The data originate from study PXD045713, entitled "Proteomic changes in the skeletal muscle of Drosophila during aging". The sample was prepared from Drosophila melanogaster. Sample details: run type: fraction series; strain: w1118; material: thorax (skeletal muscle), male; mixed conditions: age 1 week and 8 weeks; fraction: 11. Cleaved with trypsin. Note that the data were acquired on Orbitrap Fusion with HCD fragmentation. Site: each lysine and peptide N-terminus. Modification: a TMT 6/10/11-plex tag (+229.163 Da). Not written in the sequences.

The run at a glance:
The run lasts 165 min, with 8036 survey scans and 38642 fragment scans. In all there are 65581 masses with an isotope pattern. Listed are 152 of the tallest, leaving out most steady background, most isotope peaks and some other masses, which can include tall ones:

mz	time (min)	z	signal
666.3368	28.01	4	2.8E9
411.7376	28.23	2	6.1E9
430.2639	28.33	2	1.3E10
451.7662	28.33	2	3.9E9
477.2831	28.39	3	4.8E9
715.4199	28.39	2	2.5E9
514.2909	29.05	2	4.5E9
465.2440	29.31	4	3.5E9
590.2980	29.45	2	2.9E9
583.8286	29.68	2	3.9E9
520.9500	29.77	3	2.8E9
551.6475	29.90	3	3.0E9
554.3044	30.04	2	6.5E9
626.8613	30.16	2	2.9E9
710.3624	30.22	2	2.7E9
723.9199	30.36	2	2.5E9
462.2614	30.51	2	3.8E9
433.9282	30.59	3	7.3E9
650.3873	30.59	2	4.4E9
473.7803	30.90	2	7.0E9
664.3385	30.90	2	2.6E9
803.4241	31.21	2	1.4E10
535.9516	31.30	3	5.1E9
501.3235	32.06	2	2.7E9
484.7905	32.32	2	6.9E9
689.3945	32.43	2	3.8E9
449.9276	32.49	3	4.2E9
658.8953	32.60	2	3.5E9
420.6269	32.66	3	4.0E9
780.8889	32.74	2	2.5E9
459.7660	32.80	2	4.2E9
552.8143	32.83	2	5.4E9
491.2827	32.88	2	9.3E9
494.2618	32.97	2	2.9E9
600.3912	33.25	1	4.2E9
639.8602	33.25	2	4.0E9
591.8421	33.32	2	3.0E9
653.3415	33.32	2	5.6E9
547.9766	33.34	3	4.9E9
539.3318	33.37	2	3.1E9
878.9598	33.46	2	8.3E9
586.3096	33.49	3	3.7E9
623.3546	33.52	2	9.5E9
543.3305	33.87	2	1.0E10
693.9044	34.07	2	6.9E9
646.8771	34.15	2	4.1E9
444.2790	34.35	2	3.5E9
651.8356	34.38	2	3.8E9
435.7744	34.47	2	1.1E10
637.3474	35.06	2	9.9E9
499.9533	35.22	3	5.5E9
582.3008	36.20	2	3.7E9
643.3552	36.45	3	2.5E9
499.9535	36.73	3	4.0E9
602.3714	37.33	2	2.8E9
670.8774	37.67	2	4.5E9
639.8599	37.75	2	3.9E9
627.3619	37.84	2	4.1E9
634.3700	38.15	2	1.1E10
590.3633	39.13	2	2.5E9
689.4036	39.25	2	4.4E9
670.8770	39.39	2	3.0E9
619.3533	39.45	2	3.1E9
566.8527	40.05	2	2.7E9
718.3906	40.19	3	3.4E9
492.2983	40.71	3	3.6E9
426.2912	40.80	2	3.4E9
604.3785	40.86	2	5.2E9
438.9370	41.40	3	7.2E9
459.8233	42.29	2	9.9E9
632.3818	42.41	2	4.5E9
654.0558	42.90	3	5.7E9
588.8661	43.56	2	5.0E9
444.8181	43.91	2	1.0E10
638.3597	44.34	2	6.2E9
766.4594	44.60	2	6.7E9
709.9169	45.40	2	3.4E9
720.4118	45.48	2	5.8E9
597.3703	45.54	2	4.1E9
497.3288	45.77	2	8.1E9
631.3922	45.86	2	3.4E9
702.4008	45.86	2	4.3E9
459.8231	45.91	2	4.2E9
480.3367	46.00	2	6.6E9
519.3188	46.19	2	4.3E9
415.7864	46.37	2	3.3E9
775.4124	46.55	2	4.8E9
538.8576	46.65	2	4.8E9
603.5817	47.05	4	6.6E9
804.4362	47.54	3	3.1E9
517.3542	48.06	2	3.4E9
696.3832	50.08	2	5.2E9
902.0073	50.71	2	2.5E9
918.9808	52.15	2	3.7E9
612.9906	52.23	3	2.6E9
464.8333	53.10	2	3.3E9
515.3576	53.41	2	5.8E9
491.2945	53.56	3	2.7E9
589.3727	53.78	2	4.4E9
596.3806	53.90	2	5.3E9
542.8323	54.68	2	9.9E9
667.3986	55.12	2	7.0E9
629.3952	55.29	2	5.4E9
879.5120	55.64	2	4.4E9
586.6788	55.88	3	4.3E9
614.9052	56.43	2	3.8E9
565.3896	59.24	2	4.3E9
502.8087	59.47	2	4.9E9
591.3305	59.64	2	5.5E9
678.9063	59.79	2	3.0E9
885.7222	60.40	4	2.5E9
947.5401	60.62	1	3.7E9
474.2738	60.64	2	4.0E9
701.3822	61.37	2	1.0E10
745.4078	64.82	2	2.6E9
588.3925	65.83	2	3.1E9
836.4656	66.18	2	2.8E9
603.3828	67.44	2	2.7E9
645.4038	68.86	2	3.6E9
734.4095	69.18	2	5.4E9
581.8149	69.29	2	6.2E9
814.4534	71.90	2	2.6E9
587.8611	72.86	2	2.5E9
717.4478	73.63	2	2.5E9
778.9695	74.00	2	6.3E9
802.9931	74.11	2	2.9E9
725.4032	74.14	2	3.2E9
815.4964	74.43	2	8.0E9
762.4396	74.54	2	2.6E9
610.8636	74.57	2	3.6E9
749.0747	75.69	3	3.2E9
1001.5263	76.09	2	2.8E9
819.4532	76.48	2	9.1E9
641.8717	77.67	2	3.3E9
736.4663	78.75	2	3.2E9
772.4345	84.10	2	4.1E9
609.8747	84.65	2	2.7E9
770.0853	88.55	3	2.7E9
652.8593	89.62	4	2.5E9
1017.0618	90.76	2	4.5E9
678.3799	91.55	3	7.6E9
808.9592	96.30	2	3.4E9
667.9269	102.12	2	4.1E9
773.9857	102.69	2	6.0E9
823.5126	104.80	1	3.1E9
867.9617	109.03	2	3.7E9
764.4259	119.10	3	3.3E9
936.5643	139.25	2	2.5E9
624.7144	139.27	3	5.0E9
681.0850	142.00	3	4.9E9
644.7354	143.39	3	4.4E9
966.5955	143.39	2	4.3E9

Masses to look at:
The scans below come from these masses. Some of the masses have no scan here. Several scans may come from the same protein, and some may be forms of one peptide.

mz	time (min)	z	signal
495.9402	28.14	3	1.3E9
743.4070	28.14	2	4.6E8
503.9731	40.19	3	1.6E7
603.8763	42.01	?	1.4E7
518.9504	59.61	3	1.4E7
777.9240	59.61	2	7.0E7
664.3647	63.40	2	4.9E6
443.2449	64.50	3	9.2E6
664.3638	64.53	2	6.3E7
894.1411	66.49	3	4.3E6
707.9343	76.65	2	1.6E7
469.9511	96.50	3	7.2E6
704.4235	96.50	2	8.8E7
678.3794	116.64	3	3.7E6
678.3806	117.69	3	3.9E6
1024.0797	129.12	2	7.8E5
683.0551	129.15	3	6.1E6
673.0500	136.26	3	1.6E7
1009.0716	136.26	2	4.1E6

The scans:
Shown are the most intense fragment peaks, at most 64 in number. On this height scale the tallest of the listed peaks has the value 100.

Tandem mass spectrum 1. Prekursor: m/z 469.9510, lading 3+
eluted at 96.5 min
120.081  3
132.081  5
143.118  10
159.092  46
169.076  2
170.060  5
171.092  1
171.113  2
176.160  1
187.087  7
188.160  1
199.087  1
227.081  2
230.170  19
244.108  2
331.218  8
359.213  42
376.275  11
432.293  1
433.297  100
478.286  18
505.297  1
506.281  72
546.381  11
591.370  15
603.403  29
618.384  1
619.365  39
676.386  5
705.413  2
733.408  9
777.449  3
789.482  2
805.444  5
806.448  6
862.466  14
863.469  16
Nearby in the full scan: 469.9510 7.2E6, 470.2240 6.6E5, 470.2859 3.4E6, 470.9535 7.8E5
Matched peaks: 376.275: y1, 433.297: y2, 546.381: y3, 603.403: y4, 789.482: y5, 359.213: b1, 506.281: b2, 619.365: b3, 805.444: b4, 862.466: b5, 331.218: a1, 478.286: a2, 591.370: a3, 777.449: a4, 143.118: int GI-CO, 171.113: int GI, 244.108: int WG, 120.081: immonium F, 159.092: immonium W, 230.170: intact tag
Peptide: EFIWGIGK
Confidence in the match: 99%
Not ruled out: nothing close

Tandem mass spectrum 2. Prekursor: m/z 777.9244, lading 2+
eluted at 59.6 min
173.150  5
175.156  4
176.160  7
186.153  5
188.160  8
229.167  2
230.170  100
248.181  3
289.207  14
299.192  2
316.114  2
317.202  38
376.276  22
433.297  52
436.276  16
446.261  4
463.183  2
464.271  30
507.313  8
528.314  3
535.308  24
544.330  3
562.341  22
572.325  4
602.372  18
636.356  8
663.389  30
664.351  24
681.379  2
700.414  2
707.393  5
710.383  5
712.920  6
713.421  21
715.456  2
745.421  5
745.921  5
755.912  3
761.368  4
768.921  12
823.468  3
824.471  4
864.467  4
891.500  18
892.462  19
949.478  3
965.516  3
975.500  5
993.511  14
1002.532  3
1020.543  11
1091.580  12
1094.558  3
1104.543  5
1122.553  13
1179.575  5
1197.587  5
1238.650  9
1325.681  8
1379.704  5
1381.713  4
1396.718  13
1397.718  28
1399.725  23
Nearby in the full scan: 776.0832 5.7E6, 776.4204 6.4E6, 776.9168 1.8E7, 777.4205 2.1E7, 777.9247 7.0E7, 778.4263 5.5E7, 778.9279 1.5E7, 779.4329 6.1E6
Matched peaks: 376.276: y1, 433.297: y2, 562.341: y3, 663.389: y4, 891.500: y6, 1020.543: y7, 1091.580: y8, 1238.650: y9, 317.202: b1, 464.271: b2, 535.308: b3, 664.351: b4, 892.462: b6, 993.511: b7, 1122.553: b8, 1179.575: b9, 544.330: y3-H2O, 1002.532: y7-H2O, 761.368: b5-H2O, 975.500: b7-H2O, 1104.543: b8-H2O, 289.207: a1, 436.276: a2, 507.313: a3, 636.356: a4, 864.467: a6, 965.516: a7, 1094.558: a8, 768.921: p-H2O++, 316.114: int AED, 463.183: int FAED, 230.170: intact tag
Peptide: SFAEDLTEGK
Confidence in the match: 99%
Not ruled out: nothing close

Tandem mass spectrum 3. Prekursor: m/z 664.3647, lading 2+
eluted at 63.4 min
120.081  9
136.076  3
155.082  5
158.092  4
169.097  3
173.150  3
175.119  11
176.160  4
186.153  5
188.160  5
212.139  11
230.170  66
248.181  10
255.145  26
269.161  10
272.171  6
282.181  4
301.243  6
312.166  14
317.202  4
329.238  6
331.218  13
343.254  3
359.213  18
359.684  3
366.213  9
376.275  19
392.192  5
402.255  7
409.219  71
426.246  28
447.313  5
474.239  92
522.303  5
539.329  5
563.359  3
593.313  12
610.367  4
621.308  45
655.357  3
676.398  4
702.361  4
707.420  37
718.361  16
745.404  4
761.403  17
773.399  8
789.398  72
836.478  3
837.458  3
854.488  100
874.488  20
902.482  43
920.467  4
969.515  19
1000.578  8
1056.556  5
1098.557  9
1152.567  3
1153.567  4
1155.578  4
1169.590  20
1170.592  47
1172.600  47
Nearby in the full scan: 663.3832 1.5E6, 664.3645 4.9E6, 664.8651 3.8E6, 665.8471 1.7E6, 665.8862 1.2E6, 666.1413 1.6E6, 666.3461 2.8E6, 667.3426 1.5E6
Matched peaks: 175.119: y1, 272.171: y2, 426.246: y4, 539.329: y5, 610.367: y6, 707.420: y7, 854.488: y8, 969.515: y9, 359.213: b1, 474.239: b2, 621.308: b3, 718.361: b4, 789.398: b5, 902.482: b6, 1056.556: b8, 158.092: y1-NH3, 255.145: y2-NH3, 312.166: y3-NH3, 409.219: y4-NH3, 522.303: y5-NH3, 837.458: y8-NH3, 331.218: a1, 593.313: a3, 761.403: a5, 874.488: a6, 655.357: p-H2O++, 155.082: int PG, 169.097: int PA, 282.181: int PAL, 120.081: immonium F, 230.170: intact tag
Peptide: EDFPALPGPR
Confidence in the match: 99%
Not ruled out: nothing close

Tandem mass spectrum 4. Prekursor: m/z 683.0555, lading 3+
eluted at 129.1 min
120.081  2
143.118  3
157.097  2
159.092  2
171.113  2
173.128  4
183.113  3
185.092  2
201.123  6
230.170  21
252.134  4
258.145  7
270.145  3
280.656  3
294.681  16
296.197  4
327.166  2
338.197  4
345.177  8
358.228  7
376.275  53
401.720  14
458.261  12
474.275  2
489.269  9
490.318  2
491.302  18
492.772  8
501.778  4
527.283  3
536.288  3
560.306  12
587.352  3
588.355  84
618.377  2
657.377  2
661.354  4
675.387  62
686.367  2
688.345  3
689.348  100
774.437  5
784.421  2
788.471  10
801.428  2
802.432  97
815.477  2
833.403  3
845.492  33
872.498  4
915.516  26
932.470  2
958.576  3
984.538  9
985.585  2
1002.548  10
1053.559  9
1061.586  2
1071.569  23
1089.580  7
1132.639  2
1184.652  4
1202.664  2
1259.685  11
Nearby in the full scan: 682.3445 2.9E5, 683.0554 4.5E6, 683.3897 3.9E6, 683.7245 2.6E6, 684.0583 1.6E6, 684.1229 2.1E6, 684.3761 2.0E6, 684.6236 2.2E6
Matched peaks: 376.275: y1, 491.302: y2, 588.355: y3, 294.681: y3++, 675.387: y4, 338.197: y4++, 788.471: y5, 845.492: y6, 958.576: y7, 1132.639: y9, 358.228: b1, 489.269: b2, 560.306: b3, 689.348: b4, 802.432: b5, 915.516: b6, 1002.548: b7, 1089.580: b8, 1202.664: b9, 1259.685: b10, 474.275: y2-NH3, 657.377: y4-H2O, 784.421: b5-H2O, 984.538: b7-H2O, 1071.569: b8-H2O, 1184.652: b9-H2O, 661.354: a4, 774.437: a5, 1061.586: a8, 143.118: int LG-CO, 157.097: int SP-CO, 171.113: int LG, 173.128: int LS-CO, 183.113: int LS-H2O, 185.092: int SP, 201.123: int LS, 258.145: int SLG, 345.177: int SSLG, 230.170: intact tag
Peptide: QMAEILSSLGISPDK
Confidence in the match: 99%
Not ruled out: nothing close

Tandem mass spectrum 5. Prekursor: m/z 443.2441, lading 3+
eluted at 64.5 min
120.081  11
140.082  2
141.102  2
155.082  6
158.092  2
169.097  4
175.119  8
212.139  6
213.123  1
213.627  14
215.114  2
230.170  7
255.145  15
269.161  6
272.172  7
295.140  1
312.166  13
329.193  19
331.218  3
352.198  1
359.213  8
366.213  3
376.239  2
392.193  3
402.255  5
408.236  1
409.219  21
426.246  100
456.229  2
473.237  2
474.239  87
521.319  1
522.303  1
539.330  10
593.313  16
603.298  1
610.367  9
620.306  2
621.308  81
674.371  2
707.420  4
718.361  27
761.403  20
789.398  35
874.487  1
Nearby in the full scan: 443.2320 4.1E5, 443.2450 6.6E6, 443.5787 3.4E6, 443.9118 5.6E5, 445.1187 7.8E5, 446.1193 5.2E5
Same neutral mass as scan 3, at another charge. Shared peaks include scan 3's b4, b5, y1, y2, y4, y5, y6 and y7.
Matched peaks: 175.119: y1, 272.172: y2, 329.193: y3, 426.246: y4, 213.627: y4++, 539.330: y5, 610.367: y6, 707.420: y7, 359.213: b1, 474.239: b2, 621.308: b3, 718.361: b4, 789.398: b5, 158.092: y1-NH3, 255.145: y2-NH3, 312.166: y3-NH3, 408.236: y4-H2O, 409.219: y4-NH3, 522.303: y5-NH3, 456.229: b2-H2O, 603.298: b3-H2O, 331.218: a1, 593.313: a3, 761.403: a5, 141.102: int PA-CO, 155.082: int PG, 169.097: int PA, 120.081: immonium F, 230.170: intact tag
Peptide: EDFPALPGPR
Confidence in the match: 99%
Not ruled out: nothing close

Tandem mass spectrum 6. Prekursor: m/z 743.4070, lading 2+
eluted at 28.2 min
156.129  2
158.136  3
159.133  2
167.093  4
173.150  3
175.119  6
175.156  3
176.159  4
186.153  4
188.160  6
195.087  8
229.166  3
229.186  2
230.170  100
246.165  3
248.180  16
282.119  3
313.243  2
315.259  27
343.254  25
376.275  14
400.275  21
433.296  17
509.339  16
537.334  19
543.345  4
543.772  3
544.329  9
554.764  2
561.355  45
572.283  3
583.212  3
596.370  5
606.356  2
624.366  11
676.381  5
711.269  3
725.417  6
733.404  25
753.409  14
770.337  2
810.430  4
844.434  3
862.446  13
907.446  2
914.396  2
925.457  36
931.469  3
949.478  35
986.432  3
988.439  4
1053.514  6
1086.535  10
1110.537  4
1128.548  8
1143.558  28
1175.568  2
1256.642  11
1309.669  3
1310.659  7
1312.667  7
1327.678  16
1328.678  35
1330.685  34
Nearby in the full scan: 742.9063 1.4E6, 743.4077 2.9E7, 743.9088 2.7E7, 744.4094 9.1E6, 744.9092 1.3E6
Matched peaks: 376.275: y1, 433.296: y2, 561.355: y3, 676.381: y4, 733.404: y5, 862.446: y6, 949.478: y7, 1086.535: y8, 543.772: y8++, 1143.558: y9, 572.283: y9++, 343.254: b1, 400.275: b2, 537.334: b3, 624.366: b4, 753.409: b5, 810.430: b6, 925.457: b7, 1053.514: b8, 1110.537: b9, 543.345: y3-H2O, 544.329: y3-NH3, 844.434: y6-H2O, 931.469: y7-H2O, 606.356: b4-H2O, 907.446: b7-H2O, 315.259: a1, 509.339: a3, 596.370: a4, 725.417: a5, 167.093: int GH-CO, 195.087: int GH, 282.119: int GHS, 230.170: intact tag
Peptide: IGHSEGDQGK
Confidence in the match: 99%
Not ruled out: nothing close

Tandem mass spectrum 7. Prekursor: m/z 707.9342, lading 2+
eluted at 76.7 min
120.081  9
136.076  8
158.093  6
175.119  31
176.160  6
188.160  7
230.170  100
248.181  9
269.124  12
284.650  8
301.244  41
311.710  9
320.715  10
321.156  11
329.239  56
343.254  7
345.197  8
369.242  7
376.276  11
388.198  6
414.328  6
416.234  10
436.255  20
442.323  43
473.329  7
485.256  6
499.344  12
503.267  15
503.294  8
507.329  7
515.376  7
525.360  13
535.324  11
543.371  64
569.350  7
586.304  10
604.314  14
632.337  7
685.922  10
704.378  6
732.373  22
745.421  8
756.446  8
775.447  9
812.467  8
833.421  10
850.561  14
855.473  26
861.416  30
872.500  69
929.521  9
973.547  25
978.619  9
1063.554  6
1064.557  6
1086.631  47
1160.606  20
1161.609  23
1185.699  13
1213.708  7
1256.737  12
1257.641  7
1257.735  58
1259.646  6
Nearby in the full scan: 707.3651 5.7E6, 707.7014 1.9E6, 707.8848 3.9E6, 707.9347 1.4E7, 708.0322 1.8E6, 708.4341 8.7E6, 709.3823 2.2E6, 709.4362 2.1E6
Matched peaks: 175.119: y1, 775.447: y6, 872.500: y7, 973.547: y8, 1086.631: y9, 329.239: b1, 442.323: b2, 543.371: b3, 850.561: b6, 978.619: b7, 158.093: y1-NH3, 321.156: y2-NH3, 855.473: y7-NH3, 525.360: b3-H2O, 301.244: a1, 414.328: a2, 515.376: a3, 436.255: int PPLQ, 535.324: int PPLQV, 136.076: immonium Y, 230.170: intact tag
Peptide: VLTPPLQVYR
Confidence in the match: 99%
Not ruled out: nothing close

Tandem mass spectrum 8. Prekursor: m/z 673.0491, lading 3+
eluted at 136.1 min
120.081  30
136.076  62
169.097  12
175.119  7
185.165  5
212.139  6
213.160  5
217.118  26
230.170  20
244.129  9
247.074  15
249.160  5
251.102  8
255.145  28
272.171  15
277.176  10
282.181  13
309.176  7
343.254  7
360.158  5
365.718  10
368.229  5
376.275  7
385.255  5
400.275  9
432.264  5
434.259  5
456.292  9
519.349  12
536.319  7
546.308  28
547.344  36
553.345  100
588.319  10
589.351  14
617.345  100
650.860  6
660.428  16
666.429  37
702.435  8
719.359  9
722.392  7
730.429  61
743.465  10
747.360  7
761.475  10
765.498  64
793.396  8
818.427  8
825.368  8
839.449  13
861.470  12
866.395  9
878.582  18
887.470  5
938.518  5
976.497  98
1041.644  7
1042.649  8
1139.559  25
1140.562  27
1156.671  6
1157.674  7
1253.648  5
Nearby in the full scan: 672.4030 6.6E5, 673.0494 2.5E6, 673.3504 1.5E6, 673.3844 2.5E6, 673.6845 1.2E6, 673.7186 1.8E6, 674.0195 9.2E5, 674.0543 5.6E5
Matched peaks: 175.119: y1, 272.171: y2, 385.255: y3, 456.292: y4, 553.345: y5, 277.176: y5++, 666.429: y6, 765.498: y7, 878.582: y8, 1041.644: y9, 1156.671: y10, 432.264: b2, 546.308: b3, 617.345: b4, 730.429: b5, 861.470: b6, 976.497: b7, 1139.559: b8, 255.145: y2-NH3, 368.229: y3-NH3, 536.319: y5-NH3, 589.351: a4, 702.435: a5, 169.097: int PA, 185.165: int IV-CO, 213.160: int IV, 247.074: int MD, 282.181: int LPA, 360.158: int IMD, 136.076: immonium Y, 230.170: intact tag, 1042.649: y9 iso1, 1140.562: b8 iso1, 1157.674: y10 iso1
Peptide: TTNAIMDYIVLPALPR
Confidence in the match: 99%
Not ruled out: nothing close

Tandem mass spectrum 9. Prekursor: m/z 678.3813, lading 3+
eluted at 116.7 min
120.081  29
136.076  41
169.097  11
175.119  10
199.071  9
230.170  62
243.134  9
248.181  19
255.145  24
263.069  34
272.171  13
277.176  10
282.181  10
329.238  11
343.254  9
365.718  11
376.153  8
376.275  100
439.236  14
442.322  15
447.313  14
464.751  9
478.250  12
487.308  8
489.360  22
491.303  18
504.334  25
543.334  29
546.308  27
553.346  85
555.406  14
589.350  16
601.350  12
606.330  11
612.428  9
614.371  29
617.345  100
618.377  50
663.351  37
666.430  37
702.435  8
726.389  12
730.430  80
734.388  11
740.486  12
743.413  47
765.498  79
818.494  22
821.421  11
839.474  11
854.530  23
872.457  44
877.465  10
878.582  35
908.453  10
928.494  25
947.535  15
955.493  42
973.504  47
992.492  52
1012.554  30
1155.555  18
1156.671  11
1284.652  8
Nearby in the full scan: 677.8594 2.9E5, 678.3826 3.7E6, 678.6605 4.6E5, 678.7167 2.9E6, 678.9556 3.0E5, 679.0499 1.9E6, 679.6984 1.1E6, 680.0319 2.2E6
Against scan 8, the neutral mass is about 16.00 Da heavier. Shared peaks include that scan's y1, y2, y5, y5++, y6, y7, y8 and y10. Moved by the same mass: that scan's b6 to 877.465, b7 to 992.492, b8 to 1155.555.
Matched peaks: 175.119: y1, 272.171: y2, 553.346: y5, 277.176: y5++, 666.430: y6, 765.498: y7, 878.582: y8, 1156.671: y10, 546.308: b3, 617.345: b4, 730.430: b5, 877.465: b6, 992.492: b7, 1155.555: b8, 255.145: y2-NH3, 928.494: b7-CH4SO, 589.350: a4, 702.435: a5, 282.181: int LPA, 376.153: int IM[+15.9949]D, 136.076: immonium Y, 230.170: intact tag
Peptide: TTNAIM[+15.9949]DYIVLPALPR
Confidence in the match: 99%
Not ruled out: nothing close

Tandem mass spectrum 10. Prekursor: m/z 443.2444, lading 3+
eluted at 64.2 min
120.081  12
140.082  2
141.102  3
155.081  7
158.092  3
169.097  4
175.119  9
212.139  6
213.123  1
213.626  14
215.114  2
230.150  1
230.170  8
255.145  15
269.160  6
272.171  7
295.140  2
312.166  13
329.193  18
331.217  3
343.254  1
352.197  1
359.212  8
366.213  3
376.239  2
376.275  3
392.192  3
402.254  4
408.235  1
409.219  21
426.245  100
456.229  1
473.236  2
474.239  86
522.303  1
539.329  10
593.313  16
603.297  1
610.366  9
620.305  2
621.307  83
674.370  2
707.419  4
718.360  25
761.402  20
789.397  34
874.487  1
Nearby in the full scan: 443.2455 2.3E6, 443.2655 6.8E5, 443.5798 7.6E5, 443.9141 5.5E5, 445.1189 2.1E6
The same precursor as scan 5 and at about the same time. The peaks in common include scan 5's y1, y2, y3, y4, y4++, y5, y6 and y7.
Matched peaks: 175.119: y1, 272.171: y2, 329.193: y3, 426.245: y4, 213.626: y4++, 539.329: y5, 610.366: y6, 707.419: y7, 359.212: b1, 474.239: b2, 621.307: b3, 718.360: b4, 789.397: b5, 158.092: y1-NH3, 255.145: y2-NH3, 312.166: y3-NH3, 408.235: y4-H2O, 409.219: y4-NH3, 522.303: y5-NH3, 456.229: b2-H2O, 603.297: b3-H2O, 331.217: a1, 593.313: a3, 761.402: a5, 141.102: int PA-CO, 155.081: int PG, 169.097: int PA, 120.081: immonium F, 230.170: intact tag
Peptide: EDFPALPGPR
Confidence in the match: 99%
Not ruled out: nothing close

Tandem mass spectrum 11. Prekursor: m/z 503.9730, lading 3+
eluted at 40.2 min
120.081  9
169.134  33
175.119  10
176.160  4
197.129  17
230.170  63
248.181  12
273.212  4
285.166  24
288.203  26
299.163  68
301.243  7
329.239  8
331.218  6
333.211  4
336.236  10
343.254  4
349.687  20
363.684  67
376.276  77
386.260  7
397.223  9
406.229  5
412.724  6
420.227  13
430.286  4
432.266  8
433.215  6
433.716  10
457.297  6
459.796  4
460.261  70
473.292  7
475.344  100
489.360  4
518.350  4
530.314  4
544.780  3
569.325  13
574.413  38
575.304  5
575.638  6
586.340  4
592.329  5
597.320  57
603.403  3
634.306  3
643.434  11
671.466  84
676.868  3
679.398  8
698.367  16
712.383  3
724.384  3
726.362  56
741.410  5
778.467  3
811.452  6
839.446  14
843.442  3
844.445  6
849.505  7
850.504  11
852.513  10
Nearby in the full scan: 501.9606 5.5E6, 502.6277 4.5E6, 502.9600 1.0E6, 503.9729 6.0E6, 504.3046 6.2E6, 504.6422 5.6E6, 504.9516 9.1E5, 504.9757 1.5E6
Matched peaks: 376.276: y1, 475.344: y2, 574.413: y3, 671.466: y4, 336.236: y4++, 457.297: y6++, 331.218: b1, 460.261: b2, 597.320: b3, 299.163: b3++, 726.362: b4, 363.684: b4++, 839.446: b5, 420.227: b5++, 432.266: a2, 569.325: a3, 698.367: a4, 811.452: a5, 169.134: int PV-CO, 197.129: int PV, 230.170: intact tag
Peptide: TEHELPVVK
Confidence in the match: 99%
Not ruled out: nothing close

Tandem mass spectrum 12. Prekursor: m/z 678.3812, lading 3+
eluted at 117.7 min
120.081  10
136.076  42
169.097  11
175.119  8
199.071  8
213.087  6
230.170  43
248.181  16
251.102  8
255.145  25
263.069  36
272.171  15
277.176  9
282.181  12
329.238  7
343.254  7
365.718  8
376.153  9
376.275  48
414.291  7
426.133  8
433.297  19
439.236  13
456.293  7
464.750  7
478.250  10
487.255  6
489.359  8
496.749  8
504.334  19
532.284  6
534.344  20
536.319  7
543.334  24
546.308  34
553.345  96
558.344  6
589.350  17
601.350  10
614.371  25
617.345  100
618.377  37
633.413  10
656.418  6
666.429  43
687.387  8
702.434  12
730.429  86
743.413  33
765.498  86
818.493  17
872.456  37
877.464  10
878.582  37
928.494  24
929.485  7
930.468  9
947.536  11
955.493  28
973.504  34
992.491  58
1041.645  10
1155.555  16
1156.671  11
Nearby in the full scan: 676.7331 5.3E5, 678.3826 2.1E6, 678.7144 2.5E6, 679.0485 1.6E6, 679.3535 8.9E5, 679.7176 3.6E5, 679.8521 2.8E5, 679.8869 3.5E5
The same precursor as scan 9. Recurring here: that scan's y1, y2, y5, y5++, y6, y7, y8 and y10.
Matched peaks: 175.119: y1, 272.171: y2, 456.293: y4, 553.345: y5, 277.176: y5++, 666.429: y6, 765.498: y7, 878.582: y8, 1041.645: y9, 1156.671: y10, 546.308: b3, 617.345: b4, 730.429: b5, 877.464: b6, 992.491: b7, 1155.555: b8, 255.145: y2-NH3, 536.319: y5-NH3, 928.494: b7-CH4SO, 589.350: a4, 702.434: a5, 169.097: int PA, 263.069: int M[+15.9949]D, 282.181: int LPA, 376.153: int IM[+15.9949]D, 426.133: int M[+15.9949]DY, 136.076: immonium Y, 230.170: intact tag
Peptide: TTNAIM[+15.9949]DYIVLPALPR
Confidence in the match: 99%
Not ruled out: nothing close

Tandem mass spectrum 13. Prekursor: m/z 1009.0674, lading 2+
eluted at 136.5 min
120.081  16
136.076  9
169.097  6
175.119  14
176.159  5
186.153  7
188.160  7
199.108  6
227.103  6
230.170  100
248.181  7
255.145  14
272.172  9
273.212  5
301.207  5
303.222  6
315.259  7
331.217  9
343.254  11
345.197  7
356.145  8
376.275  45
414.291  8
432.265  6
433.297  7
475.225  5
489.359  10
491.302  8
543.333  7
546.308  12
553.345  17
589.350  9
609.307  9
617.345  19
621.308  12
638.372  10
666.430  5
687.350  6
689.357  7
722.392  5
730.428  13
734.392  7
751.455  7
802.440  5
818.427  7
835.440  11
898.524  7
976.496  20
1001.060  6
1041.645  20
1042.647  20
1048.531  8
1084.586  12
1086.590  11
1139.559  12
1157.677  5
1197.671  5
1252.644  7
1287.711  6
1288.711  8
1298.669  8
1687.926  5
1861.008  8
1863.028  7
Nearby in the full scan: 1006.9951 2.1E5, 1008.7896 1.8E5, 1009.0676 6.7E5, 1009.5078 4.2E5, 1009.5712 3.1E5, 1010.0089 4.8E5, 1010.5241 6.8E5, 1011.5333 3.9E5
Same neutral mass as scan 8, at another charge and at about the same time. Shared peaks include scan 8's b5, b7, b8, y1, y2, y5, y6 and y9.
Matched peaks: 175.119: y1, 272.172: y2, 553.345: y5, 666.430: y6, 1041.645: y9, 1287.711: y11, 331.217: b1, 432.265: b2, 546.308: b3, 617.345: b4, 730.428: b5, 976.496: b7, 1139.559: b8, 1252.644: b9, 255.145: y2-NH3, 303.222: a1, 589.350: a4, 136.076: immonium Y, 230.170: intact tag, 1042.647: y9 iso1, 1288.711: y11 iso1
Peptide: TTNAIMDYIVLPALPR
Confidence in the match: 99%
Not ruled out: nothing close

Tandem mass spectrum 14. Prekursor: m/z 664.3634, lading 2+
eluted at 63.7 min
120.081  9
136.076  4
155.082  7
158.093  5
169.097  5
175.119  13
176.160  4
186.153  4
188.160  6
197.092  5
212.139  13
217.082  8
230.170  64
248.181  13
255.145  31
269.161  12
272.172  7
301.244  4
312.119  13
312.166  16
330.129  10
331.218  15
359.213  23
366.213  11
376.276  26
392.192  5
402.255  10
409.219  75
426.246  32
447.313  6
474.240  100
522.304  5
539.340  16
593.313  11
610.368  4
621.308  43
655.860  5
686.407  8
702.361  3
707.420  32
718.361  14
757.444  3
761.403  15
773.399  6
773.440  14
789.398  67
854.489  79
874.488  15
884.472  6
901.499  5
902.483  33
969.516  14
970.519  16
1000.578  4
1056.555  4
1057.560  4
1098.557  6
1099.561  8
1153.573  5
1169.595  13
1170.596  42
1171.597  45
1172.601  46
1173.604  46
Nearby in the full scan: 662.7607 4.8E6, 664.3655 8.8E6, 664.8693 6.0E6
The same neutral mass as scan 10, in a different charge state and at about the same time. The peaks in common include scan 10's b3, b4, b5, y1, y2, y4, y6 and y7.
Matched peaks: 175.119: y1, 272.172: y2, 426.246: y4, 610.368: y6, 707.420: y7, 854.489: y8, 969.516: y9, 359.213: b1, 474.240: b2, 621.308: b3, 718.361: b4, 789.398: b5, 902.483: b6, 1056.555: b8, 158.093: y1-NH3, 255.145: y2-NH3, 312.166: y3-NH3, 409.219: y4-NH3, 522.304: y5-NH3, 884.472: b6-H2O, 331.218: a1, 593.313: a3, 761.403: a5, 874.488: a6, 155.082: int PG, 169.097: int PA, 120.081: immonium F, 230.170: intact tag, 970.519: y9 iso1, 1057.560: b8 iso1
Peptide: EDFPALPGPR
Confidence in the match: 99%
Not ruled out: nothing close

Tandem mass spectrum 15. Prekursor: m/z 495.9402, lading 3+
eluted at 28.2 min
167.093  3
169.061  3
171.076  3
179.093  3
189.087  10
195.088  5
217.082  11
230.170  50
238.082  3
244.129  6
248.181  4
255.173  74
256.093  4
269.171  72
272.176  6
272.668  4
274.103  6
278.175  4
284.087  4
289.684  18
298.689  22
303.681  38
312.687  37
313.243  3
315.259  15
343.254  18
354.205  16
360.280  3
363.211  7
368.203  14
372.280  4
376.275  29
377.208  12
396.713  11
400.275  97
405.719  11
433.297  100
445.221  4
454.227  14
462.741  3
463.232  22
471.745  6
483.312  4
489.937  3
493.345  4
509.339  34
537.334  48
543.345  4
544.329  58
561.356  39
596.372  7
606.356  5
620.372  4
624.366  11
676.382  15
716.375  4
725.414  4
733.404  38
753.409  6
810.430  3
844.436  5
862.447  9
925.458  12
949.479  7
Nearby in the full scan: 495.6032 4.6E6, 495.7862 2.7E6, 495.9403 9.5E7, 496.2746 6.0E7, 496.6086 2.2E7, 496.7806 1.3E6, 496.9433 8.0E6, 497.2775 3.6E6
The same neutral mass as scan 6, in a different charge state and at about the same time. The peaks in common include that scan's b7, y1, y2, y3, y4, y5, y6 and y7.
Matched peaks: 376.275: y1, 433.297: y2, 561.356: y3, 676.382: y4, 733.404: y5, 862.447: y6, 949.479: y7, 343.254: b1, 400.275: b2, 537.334: b3, 269.171: b3++, 624.366: b4, 312.687: b4++, 753.409: b5, 377.208: b5++, 810.430: b6, 405.719: b6++, 925.458: b7, 463.232: b7++, 543.345: y3-H2O, 544.329: y3-NH3, 272.668: y3-NH3++, 716.375: y5-NH3, 844.436: y6-H2O, 606.356: b4-H2O, 303.681: b4-H2O++, 368.203: b5-H2O++, 396.713: b6-H2O++, 454.227: b7-H2O++, 315.259: a1, 372.280: a2, 509.339: a3, 596.372: a4, 725.414: a5, 489.937: p-H2O+++, 167.093: int GH-CO, 189.087: int SE-CO, 195.088: int GH, 217.082: int SE, 256.093: int SEG-H2O, 274.103: int SEG, 230.170: intact tag
Peptide: IGHSEGDQGK
Confidence in the match: 99%
Not ruled out: nothing close

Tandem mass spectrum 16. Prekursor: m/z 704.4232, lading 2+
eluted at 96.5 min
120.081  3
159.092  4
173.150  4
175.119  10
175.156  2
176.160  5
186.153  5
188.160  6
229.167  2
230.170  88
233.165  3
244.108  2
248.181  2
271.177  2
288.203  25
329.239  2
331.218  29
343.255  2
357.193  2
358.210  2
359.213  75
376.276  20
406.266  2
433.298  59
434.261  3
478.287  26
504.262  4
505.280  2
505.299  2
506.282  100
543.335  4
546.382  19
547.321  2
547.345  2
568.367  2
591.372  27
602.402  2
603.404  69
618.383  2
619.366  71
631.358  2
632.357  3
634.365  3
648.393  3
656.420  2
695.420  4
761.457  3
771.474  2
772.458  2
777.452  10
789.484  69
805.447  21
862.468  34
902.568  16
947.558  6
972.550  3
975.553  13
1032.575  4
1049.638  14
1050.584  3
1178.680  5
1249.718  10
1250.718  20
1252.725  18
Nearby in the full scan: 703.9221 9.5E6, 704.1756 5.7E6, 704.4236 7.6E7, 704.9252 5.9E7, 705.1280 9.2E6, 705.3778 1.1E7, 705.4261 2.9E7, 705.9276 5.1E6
Same neutral mass as scan 1, at another charge and at about the same time. Shared peaks include that scan's b3, b4, b5, y1, y2, y3, y4 and y5.
Matched peaks: 376.276: y1, 433.298: y2, 546.382: y3, 603.404: y4, 789.484: y5, 902.568: y6, 1049.638: y7, 359.213: b1, 506.282: b2, 619.366: b3, 805.447: b4, 862.468: b5, 975.553: b6, 1032.575: b7, 772.458: y5-NH3, 331.218: a1, 478.287: a2, 591.372: a3, 777.452: a4, 947.558: a6, 695.420: p-H2O++, 244.108: int WG, 357.193: int IWG, 504.262: int FIWG, 120.081: immonium F, 159.092: immonium W, 230.170: intact tag
Peptide: EFIWGIGK
Confidence in the match: 99%
Not ruled out: nothing close

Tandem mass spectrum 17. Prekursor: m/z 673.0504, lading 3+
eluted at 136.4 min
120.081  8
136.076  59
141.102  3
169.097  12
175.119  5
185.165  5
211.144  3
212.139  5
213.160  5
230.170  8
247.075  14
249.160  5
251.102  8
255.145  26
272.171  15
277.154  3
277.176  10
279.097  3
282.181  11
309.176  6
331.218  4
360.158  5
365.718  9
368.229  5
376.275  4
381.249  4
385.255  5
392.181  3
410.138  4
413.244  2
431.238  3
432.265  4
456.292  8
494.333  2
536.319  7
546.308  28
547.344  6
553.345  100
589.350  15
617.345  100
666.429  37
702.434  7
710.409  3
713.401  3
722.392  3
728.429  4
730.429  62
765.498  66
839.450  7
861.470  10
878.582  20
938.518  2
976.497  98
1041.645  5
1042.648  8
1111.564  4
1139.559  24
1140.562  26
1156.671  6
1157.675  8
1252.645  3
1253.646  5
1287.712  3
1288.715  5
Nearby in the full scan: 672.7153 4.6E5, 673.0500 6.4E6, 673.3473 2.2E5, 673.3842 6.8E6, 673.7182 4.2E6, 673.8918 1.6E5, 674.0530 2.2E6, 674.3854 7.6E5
The same precursor as scan 8 and at about the same time. Shared peaks include scan 8's y4, y5, y5++, y6, y7, y8, y9 and y10.
Matched peaks: 175.119: y1, 272.171: y2, 385.255: y3, 456.292: y4, 553.345: y5, 277.176: y5++, 666.429: y6, 765.498: y7, 878.582: y8, 1041.645: y9, 1156.671: y10, 1287.712: y11, 331.218: b1, 432.265: b2, 546.308: b3, 617.345: b4, 730.429: b5, 861.470: b6, 976.497: b7, 1139.559: b8, 1252.645: b9, 255.145: y2-NH3, 368.229: y3-NH3, 536.319: y5-NH3, 713.401: b5-NH3, 589.350: a4, 702.434: a5, 1111.564: a8, 141.102: int PA-CO, 169.097: int PA, 185.165: int IV-CO, 211.144: int LP, 213.160: int IV, 247.075: int MD, 249.160: int YI-CO, 251.102: int DY-CO, 277.154: int YI, 279.097: int DY, 282.181: int LPA, 360.158: int IMD, 381.249: int VLPA, 392.181: int DYI, 410.138: int MDY, 136.076: immonium Y, 230.170: intact tag, 1140.562: b8 iso1, 1157.675: y10 iso1, 1253.646: b9 iso1, 1288.715: y11 iso1
Peptide: TTNAIMDYIVLPALPR
Confidence in the match: 99%
Not ruled out: nothing close

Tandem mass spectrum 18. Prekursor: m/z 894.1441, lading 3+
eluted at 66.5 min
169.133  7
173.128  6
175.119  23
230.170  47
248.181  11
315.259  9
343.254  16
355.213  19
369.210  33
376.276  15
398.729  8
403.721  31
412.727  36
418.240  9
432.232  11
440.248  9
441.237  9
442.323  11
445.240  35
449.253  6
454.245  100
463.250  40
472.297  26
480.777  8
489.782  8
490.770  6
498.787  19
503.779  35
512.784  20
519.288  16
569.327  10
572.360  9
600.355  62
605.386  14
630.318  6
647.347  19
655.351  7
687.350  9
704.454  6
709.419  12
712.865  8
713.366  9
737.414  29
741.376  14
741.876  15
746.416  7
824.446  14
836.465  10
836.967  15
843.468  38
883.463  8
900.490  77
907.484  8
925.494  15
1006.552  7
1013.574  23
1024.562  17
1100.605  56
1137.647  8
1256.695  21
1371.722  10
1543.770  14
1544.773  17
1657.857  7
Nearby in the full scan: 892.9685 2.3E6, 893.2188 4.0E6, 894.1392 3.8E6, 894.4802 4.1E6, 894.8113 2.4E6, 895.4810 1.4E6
Matched peaks: 175.119: y1, 418.240: y4, 519.288: y5, 647.347: y6, 746.416: y7, 843.468: y8, 900.490: y9, 1013.574: y10, 1100.605: y11, 1256.695: y13, 1371.722: y14, 1543.770: y16, 343.254: b1, 472.297: b2, 600.355: b3, 737.414: b4, 369.210: b4++, 824.446: b5, 412.727: b5++, 925.494: b6, 463.250: b6++, 1024.562: b7, 512.784: b7++, 1137.647: b8, 569.327: b8++, 655.351: b10++, 712.865: b11++, 741.376: b12++, 630.318: y6-NH3, 883.463: y9-NH3, 403.721: b5-H2O++, 907.484: b6-H2O, 454.245: b6-H2O++, 1006.552: b7-H2O, 503.779: b7-H2O++, 315.259: a1, 572.360: a3, 709.419: a4, 230.170: intact tag, 713.366: b11++ iso1, 741.876: b12++ iso1, 1544.773: y16 iso1
Peptide: LEQHSTVIGDDGVSLGPVQTGSVR
Confidence in the match: 99%
Not ruled out: nothing close

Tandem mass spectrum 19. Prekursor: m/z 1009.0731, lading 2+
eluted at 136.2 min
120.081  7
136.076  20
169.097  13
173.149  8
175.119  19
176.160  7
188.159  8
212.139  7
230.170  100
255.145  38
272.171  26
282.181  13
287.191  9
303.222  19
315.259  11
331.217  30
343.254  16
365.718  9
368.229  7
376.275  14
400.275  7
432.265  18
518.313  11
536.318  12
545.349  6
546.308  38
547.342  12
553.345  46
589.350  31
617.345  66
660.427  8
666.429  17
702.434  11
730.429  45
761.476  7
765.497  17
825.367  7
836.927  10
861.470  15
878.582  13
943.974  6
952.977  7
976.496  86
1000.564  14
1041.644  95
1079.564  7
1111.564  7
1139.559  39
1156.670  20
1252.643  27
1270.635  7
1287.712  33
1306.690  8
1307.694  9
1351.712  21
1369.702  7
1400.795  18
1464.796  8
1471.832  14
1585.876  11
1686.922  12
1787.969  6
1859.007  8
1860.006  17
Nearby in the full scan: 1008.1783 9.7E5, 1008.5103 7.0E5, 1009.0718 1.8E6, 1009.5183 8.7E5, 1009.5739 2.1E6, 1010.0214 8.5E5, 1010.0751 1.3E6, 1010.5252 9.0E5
The same neutral mass as scan 17, in a different charge state and at about the same time. The peaks in common include scan 17's y2, y5, y6, y7, y8, y9, y10 and y11.
Matched peaks: 175.119: y1, 272.171: y2, 553.345: y5, 666.429: y6, 765.497: y7, 878.582: y8, 1041.644: y9, 1156.670: y10, 1287.712: y11, 1400.795: y12, 1471.832: y13, 1585.876: y14, 1686.922: y15, 331.217: b1, 432.265: b2, 546.308: b3, 617.345: b4, 730.429: b5, 861.470: b6, 976.496: b7, 1139.559: b8, 1252.643: b9, 1351.712: b10, 1464.796: b11, 255.145: y2-NH3, 368.229: y3-NH3, 536.318: y5-NH3, 303.222: a1, 518.313: a3, 589.350: a4, 702.434: a5, 1111.564: a8, 1000.564: p-NH3++, 169.097: int PA, 282.181: int LPA, 136.076: immonium Y, 230.170: intact tag
Peptide: TTNAIMDYIVLPALPR
Confidence in the match: 99%
Not ruled out: nothing close

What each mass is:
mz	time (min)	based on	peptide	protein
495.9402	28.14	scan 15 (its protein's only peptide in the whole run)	IGHSEGDQGK	hlk (rests on one peptide)
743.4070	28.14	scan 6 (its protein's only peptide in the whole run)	IGHSEGDQGK	hlk (rests on one peptide)
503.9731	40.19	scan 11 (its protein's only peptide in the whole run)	TEHELPVVK	SIDL (rests on one peptide)
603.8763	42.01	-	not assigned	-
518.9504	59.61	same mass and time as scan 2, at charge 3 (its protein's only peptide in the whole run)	SFAEDLTEGK	Geranylgeranyl pyrophosphate synthase (O61539) (rests on one peptide)
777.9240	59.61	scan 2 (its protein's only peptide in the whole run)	SFAEDLTEGK	Geranylgeranyl pyrophosphate synthase (O61539) (rests on one peptide)
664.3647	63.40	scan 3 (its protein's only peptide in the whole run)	EDFPALPGPR	Arlr (rests on one peptide)
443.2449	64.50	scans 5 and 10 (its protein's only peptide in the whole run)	EDFPALPGPR	Arlr (rests on one peptide)
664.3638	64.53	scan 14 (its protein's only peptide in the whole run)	EDFPALPGPR	Arlr (rests on one peptide)
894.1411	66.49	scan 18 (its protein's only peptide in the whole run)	LEQHSTVIGDDGVSLGPVQTGSVR	hook (rests on one peptide)
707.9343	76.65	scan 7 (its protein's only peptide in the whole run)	VLTPPLQVYR	Qsox2 (rests on one peptide)
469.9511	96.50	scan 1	EFIWGIGK	Pkc98E
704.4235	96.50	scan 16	EFIWGIGK	Pkc98E
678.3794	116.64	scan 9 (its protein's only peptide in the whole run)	TTNAIM[+15.9949]DYIVLPALPR	Dph6 (rests on one peptide)
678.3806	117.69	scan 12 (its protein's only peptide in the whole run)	TTNAIM[+15.9949]DYIVLPALPR	Dph6 (rests on one peptide)
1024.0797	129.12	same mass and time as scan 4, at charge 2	QMAEILSSLGISPDK	Pkc98E
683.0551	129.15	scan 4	QMAEILSSLGISPDK	Pkc98E
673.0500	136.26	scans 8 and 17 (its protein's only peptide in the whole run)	TTNAIMDYIVLPALPR	Dph6 (rests on one peptide)
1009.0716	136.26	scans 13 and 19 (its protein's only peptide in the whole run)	TTNAIMDYIVLPALPR	Dph6 (rests on one peptide)

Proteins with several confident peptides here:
- Scans 1, 4 and 16: 2 peptides of Protein kinase C (Pkc98E, P13678). These scans cover residues 195-202 and 307-321 of its 739 residues.